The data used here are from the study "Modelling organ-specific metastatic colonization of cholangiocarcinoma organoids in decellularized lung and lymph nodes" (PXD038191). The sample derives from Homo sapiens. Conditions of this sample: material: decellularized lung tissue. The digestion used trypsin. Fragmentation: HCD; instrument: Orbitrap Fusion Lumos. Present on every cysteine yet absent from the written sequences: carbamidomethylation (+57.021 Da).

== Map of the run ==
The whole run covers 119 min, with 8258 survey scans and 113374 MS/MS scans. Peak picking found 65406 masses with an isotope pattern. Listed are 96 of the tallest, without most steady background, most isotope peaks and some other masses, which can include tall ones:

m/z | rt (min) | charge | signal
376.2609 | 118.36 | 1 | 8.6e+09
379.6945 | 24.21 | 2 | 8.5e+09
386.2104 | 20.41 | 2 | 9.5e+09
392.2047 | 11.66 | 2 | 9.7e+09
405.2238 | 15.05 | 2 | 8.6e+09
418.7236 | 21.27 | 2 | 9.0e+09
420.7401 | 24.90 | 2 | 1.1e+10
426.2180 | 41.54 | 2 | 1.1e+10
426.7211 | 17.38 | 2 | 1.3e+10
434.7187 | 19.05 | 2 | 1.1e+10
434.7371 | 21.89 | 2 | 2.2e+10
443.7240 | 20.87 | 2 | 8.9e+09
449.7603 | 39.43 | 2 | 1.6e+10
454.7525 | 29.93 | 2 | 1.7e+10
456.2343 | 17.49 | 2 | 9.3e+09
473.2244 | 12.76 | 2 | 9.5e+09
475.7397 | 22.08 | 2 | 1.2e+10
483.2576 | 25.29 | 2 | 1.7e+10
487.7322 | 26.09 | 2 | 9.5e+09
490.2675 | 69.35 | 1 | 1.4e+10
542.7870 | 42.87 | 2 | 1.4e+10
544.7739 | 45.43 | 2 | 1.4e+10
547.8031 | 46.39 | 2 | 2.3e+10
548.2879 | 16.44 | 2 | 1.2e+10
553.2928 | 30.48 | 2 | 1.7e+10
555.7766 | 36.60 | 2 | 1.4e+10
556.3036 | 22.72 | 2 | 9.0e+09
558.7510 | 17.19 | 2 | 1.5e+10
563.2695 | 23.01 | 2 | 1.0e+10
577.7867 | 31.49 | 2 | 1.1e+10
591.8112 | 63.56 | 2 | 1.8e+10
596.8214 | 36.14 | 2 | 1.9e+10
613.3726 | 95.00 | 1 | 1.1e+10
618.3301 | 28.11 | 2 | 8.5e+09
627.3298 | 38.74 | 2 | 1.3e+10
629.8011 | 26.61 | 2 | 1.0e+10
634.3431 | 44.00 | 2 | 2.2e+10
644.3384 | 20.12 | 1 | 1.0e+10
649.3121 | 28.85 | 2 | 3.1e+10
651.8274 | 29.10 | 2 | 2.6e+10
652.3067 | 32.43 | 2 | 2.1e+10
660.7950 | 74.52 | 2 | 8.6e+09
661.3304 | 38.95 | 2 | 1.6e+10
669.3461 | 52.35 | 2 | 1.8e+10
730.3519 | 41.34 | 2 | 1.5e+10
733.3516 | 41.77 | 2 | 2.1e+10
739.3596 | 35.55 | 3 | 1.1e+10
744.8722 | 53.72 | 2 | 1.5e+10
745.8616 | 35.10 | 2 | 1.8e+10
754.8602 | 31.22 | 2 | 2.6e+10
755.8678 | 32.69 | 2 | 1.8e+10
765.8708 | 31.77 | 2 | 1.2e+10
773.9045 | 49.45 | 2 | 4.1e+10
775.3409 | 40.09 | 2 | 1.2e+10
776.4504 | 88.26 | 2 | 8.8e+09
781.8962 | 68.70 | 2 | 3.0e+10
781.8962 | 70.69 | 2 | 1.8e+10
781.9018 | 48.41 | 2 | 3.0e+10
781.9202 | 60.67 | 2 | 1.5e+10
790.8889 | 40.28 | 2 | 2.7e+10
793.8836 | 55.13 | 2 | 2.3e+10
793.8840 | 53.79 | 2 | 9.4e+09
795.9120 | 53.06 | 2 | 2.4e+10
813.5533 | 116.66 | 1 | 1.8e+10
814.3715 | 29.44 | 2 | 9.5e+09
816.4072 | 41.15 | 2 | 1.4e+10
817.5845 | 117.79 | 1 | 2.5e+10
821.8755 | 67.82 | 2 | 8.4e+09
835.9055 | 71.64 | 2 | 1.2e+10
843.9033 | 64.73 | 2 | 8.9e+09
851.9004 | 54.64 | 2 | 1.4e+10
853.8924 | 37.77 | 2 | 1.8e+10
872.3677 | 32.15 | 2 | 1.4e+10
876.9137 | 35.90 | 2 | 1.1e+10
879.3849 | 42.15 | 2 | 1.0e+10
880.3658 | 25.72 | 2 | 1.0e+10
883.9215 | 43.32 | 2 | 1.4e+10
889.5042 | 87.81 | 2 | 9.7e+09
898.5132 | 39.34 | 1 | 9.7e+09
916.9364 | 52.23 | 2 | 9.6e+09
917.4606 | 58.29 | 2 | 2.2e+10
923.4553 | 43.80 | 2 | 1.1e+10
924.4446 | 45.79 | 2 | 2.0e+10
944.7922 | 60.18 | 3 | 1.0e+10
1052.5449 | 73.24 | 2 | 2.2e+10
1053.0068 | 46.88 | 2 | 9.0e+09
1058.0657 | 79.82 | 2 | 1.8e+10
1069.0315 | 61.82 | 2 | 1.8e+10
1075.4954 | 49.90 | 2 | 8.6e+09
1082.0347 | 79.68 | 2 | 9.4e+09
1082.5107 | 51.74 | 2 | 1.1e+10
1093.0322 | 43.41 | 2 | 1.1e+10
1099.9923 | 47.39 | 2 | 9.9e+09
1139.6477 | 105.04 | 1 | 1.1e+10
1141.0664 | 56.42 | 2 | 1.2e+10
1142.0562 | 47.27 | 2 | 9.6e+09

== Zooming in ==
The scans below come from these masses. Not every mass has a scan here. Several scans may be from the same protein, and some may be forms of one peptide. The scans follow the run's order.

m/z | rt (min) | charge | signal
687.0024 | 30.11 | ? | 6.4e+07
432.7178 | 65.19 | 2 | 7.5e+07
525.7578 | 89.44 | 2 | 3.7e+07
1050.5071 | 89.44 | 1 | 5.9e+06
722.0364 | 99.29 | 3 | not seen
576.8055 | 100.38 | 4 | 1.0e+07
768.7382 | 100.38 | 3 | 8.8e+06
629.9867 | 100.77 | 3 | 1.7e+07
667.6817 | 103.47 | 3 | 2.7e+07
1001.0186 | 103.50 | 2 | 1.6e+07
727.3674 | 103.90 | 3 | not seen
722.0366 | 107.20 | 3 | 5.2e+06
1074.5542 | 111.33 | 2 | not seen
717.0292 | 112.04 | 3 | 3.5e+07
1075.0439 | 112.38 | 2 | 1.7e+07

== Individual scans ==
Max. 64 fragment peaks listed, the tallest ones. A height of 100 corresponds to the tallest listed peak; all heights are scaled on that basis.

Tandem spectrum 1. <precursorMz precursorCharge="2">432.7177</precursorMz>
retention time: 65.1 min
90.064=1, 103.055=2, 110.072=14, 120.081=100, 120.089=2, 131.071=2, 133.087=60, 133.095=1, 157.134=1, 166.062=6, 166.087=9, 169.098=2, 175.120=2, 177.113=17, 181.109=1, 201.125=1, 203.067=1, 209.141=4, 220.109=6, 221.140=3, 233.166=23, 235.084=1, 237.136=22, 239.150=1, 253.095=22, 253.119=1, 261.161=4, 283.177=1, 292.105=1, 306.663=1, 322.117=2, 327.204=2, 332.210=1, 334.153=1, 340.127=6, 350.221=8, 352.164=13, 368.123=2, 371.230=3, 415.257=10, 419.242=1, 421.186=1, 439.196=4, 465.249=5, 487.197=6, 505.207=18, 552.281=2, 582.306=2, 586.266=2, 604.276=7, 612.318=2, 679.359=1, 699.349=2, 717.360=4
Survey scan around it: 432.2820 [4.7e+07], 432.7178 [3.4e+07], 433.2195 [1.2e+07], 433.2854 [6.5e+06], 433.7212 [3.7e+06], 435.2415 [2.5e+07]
Ions assigned:
- y(1), 166.09
- y(2), 253.12
- y(4), 505.21
- y(5), 604.28
- y(6), 717.36
- b(2), 261.16
- b(5), 612.32
- b(5)++, 306.66
- b(6), 699.35
- y(4)-H2O, 487.20
- y(5)-H2O, 586.27
- a(2), 233.17
- internal DS, 203.07
- internal VH-CO, 209.14
- internal VH, 237.14
- internal HD, 253.10
- internal HDS-H2O, 322.12
- internal HDS, 340.13
- internal LVH, 350.22
- internal VHD, 352.16
- internal VHDS, 439.20
- internal LVHD, 465.25
- imm H, 110.07
- imm F, 120.08
Potential peptides:
1. FLVHDSF	good, 95%
Protein: Basement membrane-specific heparan sulfate proteoglycan core protein (HSPG2, P98160)

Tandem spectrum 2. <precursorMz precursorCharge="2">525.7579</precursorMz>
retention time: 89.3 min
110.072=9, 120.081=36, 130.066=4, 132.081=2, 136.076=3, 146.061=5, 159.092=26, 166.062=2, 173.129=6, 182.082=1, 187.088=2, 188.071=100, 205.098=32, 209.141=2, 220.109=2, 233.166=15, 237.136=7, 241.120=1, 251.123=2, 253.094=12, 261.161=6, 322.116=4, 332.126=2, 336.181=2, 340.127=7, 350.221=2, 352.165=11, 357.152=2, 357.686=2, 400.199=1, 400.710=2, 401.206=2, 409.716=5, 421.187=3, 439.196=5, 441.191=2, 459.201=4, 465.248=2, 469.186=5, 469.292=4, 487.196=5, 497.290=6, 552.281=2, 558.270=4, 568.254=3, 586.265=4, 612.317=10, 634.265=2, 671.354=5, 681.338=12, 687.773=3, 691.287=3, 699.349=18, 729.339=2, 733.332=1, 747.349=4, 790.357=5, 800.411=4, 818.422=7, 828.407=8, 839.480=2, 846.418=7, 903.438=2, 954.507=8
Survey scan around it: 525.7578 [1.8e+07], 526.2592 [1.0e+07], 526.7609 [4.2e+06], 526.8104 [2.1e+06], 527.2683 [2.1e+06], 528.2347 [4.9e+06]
Relative to scan 1, this peptide measures about 186.08 Da heavier. Shared peaks include that scan's b(2), b(5) and b(6). Shifted by that mass: that scan's y(1) to 352.17 (y(2) here), y(2) to 439.20 (y(3) here), y(4) to 691.29 (y(5) here), y(5) to 790.36 (y(6) here), y(6) to 903.44 (y(7) here).
Ions assigned:
- y(1), 205.10
- y(2), 352.17
- y(3), 439.20
- y(5), 691.29
- y(6), 790.36
- y(7), 903.44
- b(2), 261.16
- b(4), 497.29
- b(5), 612.32
- b(6), 699.35
- b(7), 846.42
- y(1)-H2O, 187.09
- y(3)-H2O, 421.19
- b(6)-H2O, 681.34
- b(7)-H2O, 828.41
- a(2), 233.17
- a(4), 469.29
- a(6), 671.35
- a(7), 818.42
- internal VH-CO, 209.14
- internal VH, 237.14
- internal HD, 253.09
- internal HDS-H2O, 322.12
- internal HDS, 340.13
- internal LVH, 350.22
- internal LVHD, 465.25
- internal HDSF, 487.20
- imm H, 110.07
- imm F, 120.08
- imm W, 159.09
Potential peptides:
1. FLVHDSFW	firm, 99%
Protein: Basement membrane-specific heparan sulfate proteoglycan core protein (HSPG2, P98160)

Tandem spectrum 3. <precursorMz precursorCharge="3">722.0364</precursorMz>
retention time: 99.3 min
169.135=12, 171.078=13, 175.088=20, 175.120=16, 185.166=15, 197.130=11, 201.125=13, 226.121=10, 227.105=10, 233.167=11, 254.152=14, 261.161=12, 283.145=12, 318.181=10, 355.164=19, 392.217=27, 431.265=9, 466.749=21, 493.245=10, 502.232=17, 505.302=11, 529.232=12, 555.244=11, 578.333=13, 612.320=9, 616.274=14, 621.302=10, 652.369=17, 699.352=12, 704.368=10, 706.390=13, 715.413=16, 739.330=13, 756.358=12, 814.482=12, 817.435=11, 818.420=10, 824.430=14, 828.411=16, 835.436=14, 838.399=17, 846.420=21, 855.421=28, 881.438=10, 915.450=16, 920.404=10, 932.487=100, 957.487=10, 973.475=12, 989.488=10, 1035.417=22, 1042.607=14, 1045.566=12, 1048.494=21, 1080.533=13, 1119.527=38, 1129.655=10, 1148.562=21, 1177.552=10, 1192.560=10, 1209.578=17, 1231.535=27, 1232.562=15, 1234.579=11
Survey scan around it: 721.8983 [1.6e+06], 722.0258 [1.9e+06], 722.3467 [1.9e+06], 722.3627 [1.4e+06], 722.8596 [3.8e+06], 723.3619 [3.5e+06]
Relative to scan 2, the neutral mass is about 1113.59 Da heavier. The peaks in common include scan 2's b(2), b(5), b(6) and b(7).
Ions assigned:
- y(3), 318.18
- y(4), 431.27
- y(5), 578.33
- y(6), 706.39
- y(7), 835.44
- y(8), 932.49
- y(8)++, 466.75
- y(9), 1045.57
- b(2), 261.16
- b(5), 612.32
- b(6), 699.35
- b(7), 846.42
- b(8), 1048.49
- b(9), 1119.53
- y(7)-H2O, 817.44
- y(7)-NH3, 818.42
- y(8)-NH3, 915.45
- b(7)-H2O, 828.41
- a(2), 233.17
- internal PEQ, 355.16
- internal PEQF, 502.23
Potential peptides:
1. FLVHDSFW[+15.9949]ALPEQFLGNK	good, 90%
Protein: Basement membrane-specific heparan sulfate proteoglycan core protein (HSPG2, P98160)

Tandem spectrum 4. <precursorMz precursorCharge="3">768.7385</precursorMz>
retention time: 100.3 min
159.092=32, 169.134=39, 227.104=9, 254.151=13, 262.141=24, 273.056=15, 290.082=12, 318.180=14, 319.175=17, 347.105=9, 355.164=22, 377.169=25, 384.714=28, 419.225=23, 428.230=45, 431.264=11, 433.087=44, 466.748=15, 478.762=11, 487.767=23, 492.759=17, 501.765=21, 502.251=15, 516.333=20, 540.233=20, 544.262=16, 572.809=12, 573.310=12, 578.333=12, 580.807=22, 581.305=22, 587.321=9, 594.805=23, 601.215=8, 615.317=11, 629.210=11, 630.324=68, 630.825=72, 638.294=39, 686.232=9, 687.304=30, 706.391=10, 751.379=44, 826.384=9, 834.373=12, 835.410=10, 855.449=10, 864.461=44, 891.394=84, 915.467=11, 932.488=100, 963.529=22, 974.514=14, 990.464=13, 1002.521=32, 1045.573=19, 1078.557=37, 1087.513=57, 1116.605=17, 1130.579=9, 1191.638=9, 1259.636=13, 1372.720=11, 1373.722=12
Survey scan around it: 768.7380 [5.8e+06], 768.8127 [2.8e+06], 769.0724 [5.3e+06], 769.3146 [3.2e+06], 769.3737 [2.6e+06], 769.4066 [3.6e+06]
Against scan 3, this peptide measures about 140.11 Da heavier. Shared peaks include that scan's y(3), y(4), y(5), y(6), y(8), y(8)++ and y(9). Moved by the same mass: that scan's b(9) to 1259.64 (b(10) here).
Ions assigned:
- y(3), 318.18
- y(4), 431.26
- y(5), 578.33
- y(6), 706.39
- y(8), 932.49
- y(8)++, 466.75
- y(9), 1045.57
- y(10), 1116.61
- b(4), 516.33
- b(6)++, 384.71
- b(7), 855.45
- b(7)++, 428.23
- b(8), 1002.52
- b(8)++, 501.77
- b(9)++, 594.81
- b(10), 1259.64
- b(10)++, 630.32
- b(11), 1372.72
- y(8)-NH3, 915.47
- b(7)-H2O++, 419.23
- b(8)-H2O++, 492.76
- internal PEQ, 355.16
- internal PEQFL, 615.32
- imm W, 159.09
- b(10)++ 13C, 630.83
- b(11) 13C, 1373.72
Potential peptides:
1. RFLVHDSFWALPEQFLGNK	firm, 99%
Protein: Basement membrane-specific heparan sulfate proteoglycan core protein (HSPG2, P98160)

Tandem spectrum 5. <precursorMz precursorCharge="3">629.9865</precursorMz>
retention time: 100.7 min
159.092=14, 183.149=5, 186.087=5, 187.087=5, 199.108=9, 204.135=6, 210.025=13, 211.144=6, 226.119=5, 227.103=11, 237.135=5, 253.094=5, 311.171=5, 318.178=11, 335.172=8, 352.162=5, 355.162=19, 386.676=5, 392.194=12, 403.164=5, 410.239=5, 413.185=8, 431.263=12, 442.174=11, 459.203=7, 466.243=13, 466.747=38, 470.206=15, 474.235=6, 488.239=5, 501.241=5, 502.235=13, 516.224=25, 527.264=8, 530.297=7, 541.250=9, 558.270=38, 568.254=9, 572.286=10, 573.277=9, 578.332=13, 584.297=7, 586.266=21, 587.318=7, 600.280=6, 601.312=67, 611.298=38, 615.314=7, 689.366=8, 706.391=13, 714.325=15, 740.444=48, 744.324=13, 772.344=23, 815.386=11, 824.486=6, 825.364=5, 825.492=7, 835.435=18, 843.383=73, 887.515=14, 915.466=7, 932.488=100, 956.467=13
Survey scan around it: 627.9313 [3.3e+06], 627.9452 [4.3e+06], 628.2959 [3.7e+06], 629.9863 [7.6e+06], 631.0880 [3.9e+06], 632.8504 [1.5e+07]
Against scan 4, this peptide measures about 416.26 Da lighter. The peaks in common include scan 4's y(3), y(4), y(5), y(6), y(8) and y(8)++. Moved by the same mass, divided by the ion's charge: scan 4's b(8) to 586.27 (b(5) here), b(9)++ to 386.68 (b(6)++ here), b(10) to 843.38 (b(7) here), b(11) to 956.47 (b(8) here).
Ions assigned:
- y(3), 318.18
- y(4), 431.26
- y(5), 578.33
- y(6), 706.39
- y(7), 835.44
- y(8), 932.49
- y(8)++, 466.75
- b(2), 237.14
- b(3), 352.16
- b(5), 586.27
- b(6), 772.34
- b(6)++, 386.68
- b(7), 843.38
- b(8), 956.47
- b(9)++, 527.26
- y(6)-NH3, 689.37
- y(8)-NH3, 915.47
- b(5)-H2O, 568.25
- b(7)-H2O, 825.36
- b(7)-H2O++, 413.19
- a(5), 558.27
- a(7), 815.39
- internal LP-CO, 183.15
- internal PE-CO, 199.11
- internal LP, 211.14
- internal PE, 227.10
- internal HD, 253.09
- internal PEQ, 355.16
- internal PEQF, 502.24
- internal PEQFL, 615.31
- imm W, 159.09
Potential peptides:
1. VHDSFWALPEQFLGNK	firm, 99%
Protein: Basement membrane-specific heparan sulfate proteoglycan core protein (HSPG2, P98160)

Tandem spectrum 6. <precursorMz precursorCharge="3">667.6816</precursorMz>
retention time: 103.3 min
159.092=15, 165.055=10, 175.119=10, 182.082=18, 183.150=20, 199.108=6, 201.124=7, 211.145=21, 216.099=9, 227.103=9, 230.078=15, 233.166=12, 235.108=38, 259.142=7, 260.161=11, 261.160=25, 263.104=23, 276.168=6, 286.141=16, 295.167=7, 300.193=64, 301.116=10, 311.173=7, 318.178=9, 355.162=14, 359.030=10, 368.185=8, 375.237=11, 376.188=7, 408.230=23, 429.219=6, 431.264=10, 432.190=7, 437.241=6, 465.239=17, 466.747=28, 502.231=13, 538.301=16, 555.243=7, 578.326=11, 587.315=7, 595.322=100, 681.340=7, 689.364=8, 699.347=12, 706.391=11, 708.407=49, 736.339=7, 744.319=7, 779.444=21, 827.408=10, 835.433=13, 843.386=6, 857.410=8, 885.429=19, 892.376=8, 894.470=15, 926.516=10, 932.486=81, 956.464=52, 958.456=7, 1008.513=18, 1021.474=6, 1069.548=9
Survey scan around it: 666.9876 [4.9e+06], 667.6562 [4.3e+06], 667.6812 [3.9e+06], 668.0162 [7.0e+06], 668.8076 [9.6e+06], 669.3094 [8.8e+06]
Relative to scan 5, the neutral mass is about 113.09 Da heavier. Shared peaks include scan 5's y(3), y(4), y(5), y(6), y(7), y(8) and y(8)++. Shifted by that mass: that scan's b(5) to 699.35 (b(6) here), b(6) to 885.43 (b(7) here), b(7) to 956.46 (b(8) here), b(8) to 1069.55 (b(9) here).
Ions assigned:
- y(3), 318.18
- y(4), 431.26
- y(5), 578.33
- y(6), 706.39
- y(7), 835.43
- y(8), 932.49
- y(8)++, 466.75
- b(6), 699.35
- b(7), 885.43
- b(8), 956.46
- b(9), 1069.55
- y(6)-NH3, 689.36
- b(6)-H2O, 681.34
- internal PEQ, 355.16
- internal PEQF, 502.23
- imm W, 159.09
Potential peptides:
1. LVHDSFWALPEQFLGNK	firm, 99%
Protein: Basement membrane-specific heparan sulfate proteoglycan core protein (HSPG2, P98160)

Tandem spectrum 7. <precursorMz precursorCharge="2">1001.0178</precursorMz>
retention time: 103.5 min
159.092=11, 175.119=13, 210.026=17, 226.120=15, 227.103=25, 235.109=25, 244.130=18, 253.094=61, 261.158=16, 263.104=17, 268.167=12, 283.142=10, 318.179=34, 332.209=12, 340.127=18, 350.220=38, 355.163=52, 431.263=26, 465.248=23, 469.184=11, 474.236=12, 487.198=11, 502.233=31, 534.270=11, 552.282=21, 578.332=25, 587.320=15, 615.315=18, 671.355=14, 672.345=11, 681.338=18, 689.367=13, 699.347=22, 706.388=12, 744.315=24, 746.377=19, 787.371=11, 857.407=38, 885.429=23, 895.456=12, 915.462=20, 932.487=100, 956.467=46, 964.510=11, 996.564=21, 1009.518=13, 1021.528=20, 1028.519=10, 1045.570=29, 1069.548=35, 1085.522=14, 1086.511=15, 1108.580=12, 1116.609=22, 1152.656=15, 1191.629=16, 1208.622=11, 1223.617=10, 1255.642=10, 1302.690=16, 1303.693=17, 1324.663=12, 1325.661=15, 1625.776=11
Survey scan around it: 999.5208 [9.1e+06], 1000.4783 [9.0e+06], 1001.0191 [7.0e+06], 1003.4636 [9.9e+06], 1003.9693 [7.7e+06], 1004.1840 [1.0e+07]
Same neutral mass as scan 6, at another charge and at about the same time. Recurring here: that scan's b(7), b(8), b(9), y(3), y(4), y(5), y(6) and y(8).
Ions assigned:
- y(2), 261.16
- y(3), 318.18
- y(4), 431.26
- y(5), 578.33
- y(6), 706.39
- y(8), 932.49
- y(9), 1045.57
- y(10), 1116.61
- y(11), 1302.69
- b(3), 350.22
- b(4), 465.25
- b(5), 552.28
- b(6), 699.35
- b(7), 885.43
- b(8), 956.47
- b(9), 1069.55
- y(2)-NH3, 244.13
- y(6)-NH3, 689.37
- y(8)-NH3, 915.46
- b(3)-H2O, 332.21
- b(5)-H2O, 534.27
- b(6)-H2O, 681.34
- a(6), 671.36
- internal PE, 227.10
- internal SF, 235.11
- internal HD, 253.09
- internal HDS, 340.13
- internal PEQ, 355.16
- internal HDSF, 487.20
- internal PEQF, 502.23
- internal PEQFL, 615.32
- imm W, 159.09
- y(11) 13C, 1303.69
Potential peptides:
1. LVHDSFWALPEQFLGNK	firm, 99%
Protein: Basement membrane-specific heparan sulfate proteoglycan core protein (HSPG2, P98160)

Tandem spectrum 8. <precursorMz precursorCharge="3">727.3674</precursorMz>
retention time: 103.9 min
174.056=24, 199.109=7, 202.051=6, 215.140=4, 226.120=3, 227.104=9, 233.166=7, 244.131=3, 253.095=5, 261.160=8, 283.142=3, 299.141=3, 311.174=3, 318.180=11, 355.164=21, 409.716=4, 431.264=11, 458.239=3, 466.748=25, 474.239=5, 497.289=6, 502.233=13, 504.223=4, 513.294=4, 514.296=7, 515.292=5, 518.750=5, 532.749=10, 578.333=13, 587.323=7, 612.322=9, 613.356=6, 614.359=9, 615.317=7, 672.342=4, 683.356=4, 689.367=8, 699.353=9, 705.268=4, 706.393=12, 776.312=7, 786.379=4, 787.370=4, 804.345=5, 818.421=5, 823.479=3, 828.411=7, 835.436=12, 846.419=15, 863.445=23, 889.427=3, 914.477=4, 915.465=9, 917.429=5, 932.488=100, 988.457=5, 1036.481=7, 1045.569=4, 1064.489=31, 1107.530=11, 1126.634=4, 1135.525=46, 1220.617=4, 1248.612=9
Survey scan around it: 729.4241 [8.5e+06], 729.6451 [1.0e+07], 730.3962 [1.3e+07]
Against scan 3, this peptide measures about 15.99 Da heavier. The peaks in common include scan 3's y(3), y(4), y(5), y(6), y(7), y(8), y(8)++ and y(9). Shifted by that mass: that scan's b(8) to 1064.49, b(9) to 1135.53.
Ions assigned:
- y(3), 318.18
- y(4), 431.26
- y(5), 578.33
- y(6), 706.39
- y(7), 835.44
- y(8), 932.49
- y(8)++, 466.75
- y(9), 1045.57
- b(2), 261.16
- b(4), 497.29
- b(5), 612.32
- b(6), 699.35
- b(7), 846.42
- b(8), 1064.49
- b(8)++, 532.75
- b(9), 1135.53
- b(10), 1248.61
- y(2)-NH3, 244.13
- y(6)-NH3, 689.37
- y(8)-H2O, 914.48
- y(8)-NH3, 915.47
- y(8)-NH3++, 458.24
- b(7)-H2O, 828.41
- a(2), 233.17
- a(7), 818.42
- a(9), 1107.53
- a(10), 1220.62
- internal PE-CO, 199.11
- internal PE, 227.10
- internal HD, 253.10
- internal PEQ, 355.16
- internal PEQF, 502.23
- internal PEQFL, 615.32
- internal PEQFLG, 672.34
Potential peptides:
1. FLVHDSFW[+31.9898]ALPEQFLGNK	good, 90%
Protein: Basement membrane-specific heparan sulfate proteoglycan core protein (HSPG2, P98160)

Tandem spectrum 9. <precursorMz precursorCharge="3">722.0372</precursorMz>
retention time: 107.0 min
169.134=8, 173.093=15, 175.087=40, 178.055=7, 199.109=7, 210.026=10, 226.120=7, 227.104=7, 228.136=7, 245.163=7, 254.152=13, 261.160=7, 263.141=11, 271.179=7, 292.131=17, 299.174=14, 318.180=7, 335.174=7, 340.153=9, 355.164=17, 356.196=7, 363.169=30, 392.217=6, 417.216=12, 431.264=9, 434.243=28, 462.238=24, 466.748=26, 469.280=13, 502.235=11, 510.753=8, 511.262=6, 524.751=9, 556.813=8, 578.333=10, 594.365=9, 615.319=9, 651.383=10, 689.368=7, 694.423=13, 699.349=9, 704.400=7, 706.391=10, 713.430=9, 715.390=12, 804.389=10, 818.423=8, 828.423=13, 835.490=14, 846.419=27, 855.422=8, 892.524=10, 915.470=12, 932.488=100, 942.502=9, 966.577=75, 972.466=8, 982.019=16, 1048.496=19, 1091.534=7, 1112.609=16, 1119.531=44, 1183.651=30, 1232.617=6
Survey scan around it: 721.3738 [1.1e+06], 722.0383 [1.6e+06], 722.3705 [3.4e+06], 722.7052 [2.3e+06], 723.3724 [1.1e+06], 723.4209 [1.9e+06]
The same precursor as scan 3, but 8 min later. Shared peaks include that scan's b(8), b(9), y(3), y(4), y(5), y(6), y(8) and y(8)++.
Ions assigned:
- y(3), 318.18
- y(4), 431.26
- y(5), 578.33
- y(6), 706.39
- y(8), 932.49
- y(8)++, 466.75
- b(2), 261.16
- b(6), 699.35
- b(7), 846.42
- b(8), 1048.50
- b(8)++, 524.75
- b(9), 1119.53
- b(10), 1232.62
- y(6)-NH3, 689.37
- y(8)-NH3, 915.47
- a(7), 818.42
- a(9), 1091.53
- internal PEQ, 355.16
- internal PEQF, 502.24
- internal PEQFL, 615.32
Potential peptides:
1. FLVHDSFW[+15.9949]ALPEQFLGNK	good, 90%
Protein: Basement membrane-specific heparan sulfate proteoglycan core protein (HSPG2, P98160)

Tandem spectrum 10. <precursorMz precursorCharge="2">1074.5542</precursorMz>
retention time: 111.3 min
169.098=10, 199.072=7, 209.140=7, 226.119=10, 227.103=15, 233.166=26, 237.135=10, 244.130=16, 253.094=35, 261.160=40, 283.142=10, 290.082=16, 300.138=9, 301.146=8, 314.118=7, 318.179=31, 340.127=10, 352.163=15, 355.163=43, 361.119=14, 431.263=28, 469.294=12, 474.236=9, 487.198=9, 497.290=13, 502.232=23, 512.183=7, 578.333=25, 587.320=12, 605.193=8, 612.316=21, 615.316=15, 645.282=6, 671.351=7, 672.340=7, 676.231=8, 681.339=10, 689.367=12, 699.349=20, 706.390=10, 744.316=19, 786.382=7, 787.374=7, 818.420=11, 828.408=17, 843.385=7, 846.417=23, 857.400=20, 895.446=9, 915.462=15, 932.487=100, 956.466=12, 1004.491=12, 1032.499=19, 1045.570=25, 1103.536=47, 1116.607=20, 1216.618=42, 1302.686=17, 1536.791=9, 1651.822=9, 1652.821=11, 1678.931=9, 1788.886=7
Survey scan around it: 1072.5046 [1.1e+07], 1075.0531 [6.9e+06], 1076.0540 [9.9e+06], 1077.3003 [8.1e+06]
Against scan 3, the neutral mass is about 15.99 Da lighter. Shared peaks include scan 3's b(6), b(7), y(3), y(4), y(5), y(6), y(8) and y(9). Moved by the same mass: that scan's b(8) to 1032.50, b(9) to 1103.54.
Ions assigned:
- y(3), 318.18
- y(4), 431.26
- y(5), 578.33
- y(6), 706.39
- y(8), 932.49
- y(9), 1045.57
- y(10), 1116.61
- y(11), 1302.69
- y(13), 1536.79
- y(14), 1651.82
- y(15), 1788.89
- b(2), 261.16
- b(4), 497.29
- b(5), 612.32
- b(6), 699.35
- b(7), 846.42
- b(8), 1032.50
- b(9), 1103.54
- b(10), 1216.62
- y(2)-NH3, 244.13
- y(6)-NH3, 689.37
- y(8)-NH3, 915.46
- b(6)-H2O, 681.34
- b(7)-H2O, 828.41
- a(2), 233.17
- a(4), 469.29
- a(6), 671.35
- a(7), 818.42
- internal VH-CO, 209.14
- internal PE, 227.10
- internal VH, 237.14
- internal HD, 253.09
- internal HDS, 340.13
- internal VHD, 352.16
- internal PEQ, 355.16
- internal HDSF, 487.20
- internal PEQF, 502.23
- internal PEQFL, 615.32
- internal PEQFLG, 672.34
- y(14) 13C, 1652.82
Potential peptides:
1. FLVHDSFWALPEQFLGNK	firm, 99%
Protein: Basement membrane-specific heparan sulfate proteoglycan core protein (HSPG2, P98160)

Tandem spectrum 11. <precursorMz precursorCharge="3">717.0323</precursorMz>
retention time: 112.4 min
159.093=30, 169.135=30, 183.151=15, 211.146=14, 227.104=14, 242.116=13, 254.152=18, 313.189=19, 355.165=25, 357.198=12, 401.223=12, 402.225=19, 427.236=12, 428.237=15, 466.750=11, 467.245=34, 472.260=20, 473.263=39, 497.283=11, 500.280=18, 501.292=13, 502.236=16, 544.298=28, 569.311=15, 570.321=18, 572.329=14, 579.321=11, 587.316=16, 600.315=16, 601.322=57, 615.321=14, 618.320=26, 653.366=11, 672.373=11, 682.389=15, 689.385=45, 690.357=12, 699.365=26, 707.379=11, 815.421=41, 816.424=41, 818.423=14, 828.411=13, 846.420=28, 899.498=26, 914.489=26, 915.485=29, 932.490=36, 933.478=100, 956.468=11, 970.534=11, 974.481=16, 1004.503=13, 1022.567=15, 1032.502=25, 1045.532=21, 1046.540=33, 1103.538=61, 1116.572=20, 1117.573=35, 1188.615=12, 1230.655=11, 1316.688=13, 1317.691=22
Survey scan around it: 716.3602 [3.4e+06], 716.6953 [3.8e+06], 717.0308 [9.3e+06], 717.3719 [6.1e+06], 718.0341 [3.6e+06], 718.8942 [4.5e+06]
Ions assigned: nothing assigned
Potential peptides: no reliable match

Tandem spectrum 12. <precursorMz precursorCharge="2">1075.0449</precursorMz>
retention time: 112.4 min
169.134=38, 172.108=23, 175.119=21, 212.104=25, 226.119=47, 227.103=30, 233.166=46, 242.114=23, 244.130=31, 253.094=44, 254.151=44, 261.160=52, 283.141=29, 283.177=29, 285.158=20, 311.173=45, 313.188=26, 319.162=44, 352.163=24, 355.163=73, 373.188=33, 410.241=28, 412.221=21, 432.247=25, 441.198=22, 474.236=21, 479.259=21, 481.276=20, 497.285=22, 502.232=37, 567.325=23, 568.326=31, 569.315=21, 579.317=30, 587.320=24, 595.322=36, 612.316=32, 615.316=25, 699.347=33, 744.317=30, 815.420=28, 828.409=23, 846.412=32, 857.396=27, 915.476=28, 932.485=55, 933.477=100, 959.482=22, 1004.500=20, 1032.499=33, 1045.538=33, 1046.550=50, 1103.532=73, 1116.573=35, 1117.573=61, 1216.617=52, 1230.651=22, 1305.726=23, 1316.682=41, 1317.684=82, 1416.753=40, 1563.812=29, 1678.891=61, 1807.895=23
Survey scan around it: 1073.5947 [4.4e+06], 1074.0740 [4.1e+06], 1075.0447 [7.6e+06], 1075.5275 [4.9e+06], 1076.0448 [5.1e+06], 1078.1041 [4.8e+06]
Compared with scan 10, this peptide measures about 0.98 Da heavier. Recurring here: that scan's b(2), b(4), b(5), b(6), b(7), b(8), b(9) and b(10). Moved by the same mass: that scan's y(3) to 319.16, y(4) to 432.25, y(5) to 579.32, y(8) to 933.48, y(9) to 1046.55.
Ions assigned:
- y(3), 319.16
- y(4), 432.25
- y(5), 579.32
- y(8), 933.48
- y(9), 1046.55
- y(10), 1117.57
- b(2), 261.16
- b(4), 497.29
- b(5), 612.32
- b(6), 699.35
- b(7), 846.41
- b(8), 1032.50
- b(9), 1103.53
- b(10), 1216.62
- y(2)-H2O, 244.13
- b(7)-H2O, 828.41
- a(2), 233.17
- a(8), 1004.50
- internal VHD, 352.16
- internal PEQ, 355.16
- internal PEQF, 502.23
- internal PEQFL, 615.32
Potential peptides:
1. FLVHDSFWALPEQFLGN[+0.9840]K	firm, 98%
Protein: Basement membrane-specific heparan sulfate proteoglycan core protein (HSPG2, P98160)

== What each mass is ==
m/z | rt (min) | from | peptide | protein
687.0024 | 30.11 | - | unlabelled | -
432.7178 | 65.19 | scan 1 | FLVHDSF | HSPG2
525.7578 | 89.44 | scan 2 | FLVHDSFW | HSPG2
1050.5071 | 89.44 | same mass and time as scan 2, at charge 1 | FLVHDSFW | HSPG2
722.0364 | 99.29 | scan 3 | FLVHDSFW[+15.9949]ALPEQFLGNK | HSPG2
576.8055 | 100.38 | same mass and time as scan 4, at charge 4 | RFLVHDSFWALPEQFLGNK | HSPG2
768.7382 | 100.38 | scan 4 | RFLVHDSFWALPEQFLGNK | HSPG2
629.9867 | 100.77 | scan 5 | VHDSFWALPEQFLGNK | HSPG2
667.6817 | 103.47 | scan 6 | LVHDSFWALPEQFLGNK | HSPG2
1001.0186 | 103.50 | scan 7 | LVHDSFWALPEQFLGNK | HSPG2
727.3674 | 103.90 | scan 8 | FLVHDSFW[+31.9898]ALPEQFLGNK | HSPG2
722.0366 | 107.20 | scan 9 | FLVHDSFW[+15.9949]ALPEQFLGNK | HSPG2
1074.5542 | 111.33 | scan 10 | FLVHDSFWALPEQFLGNK | HSPG2
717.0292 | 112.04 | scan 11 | unlabelled | -
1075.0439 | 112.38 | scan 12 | FLVHDSFWALPEQFLGN[+0.9840]K | HSPG2

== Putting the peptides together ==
- Scans 1, 2, 3, 4, 5, 6, 7, 8, 9, 10 and 12: 6 peptides of Basement membrane-specific heparan sulfate proteoglycan core protein (HSPG2, P98160). These scans cover residues 588-606 of its 4391 residues.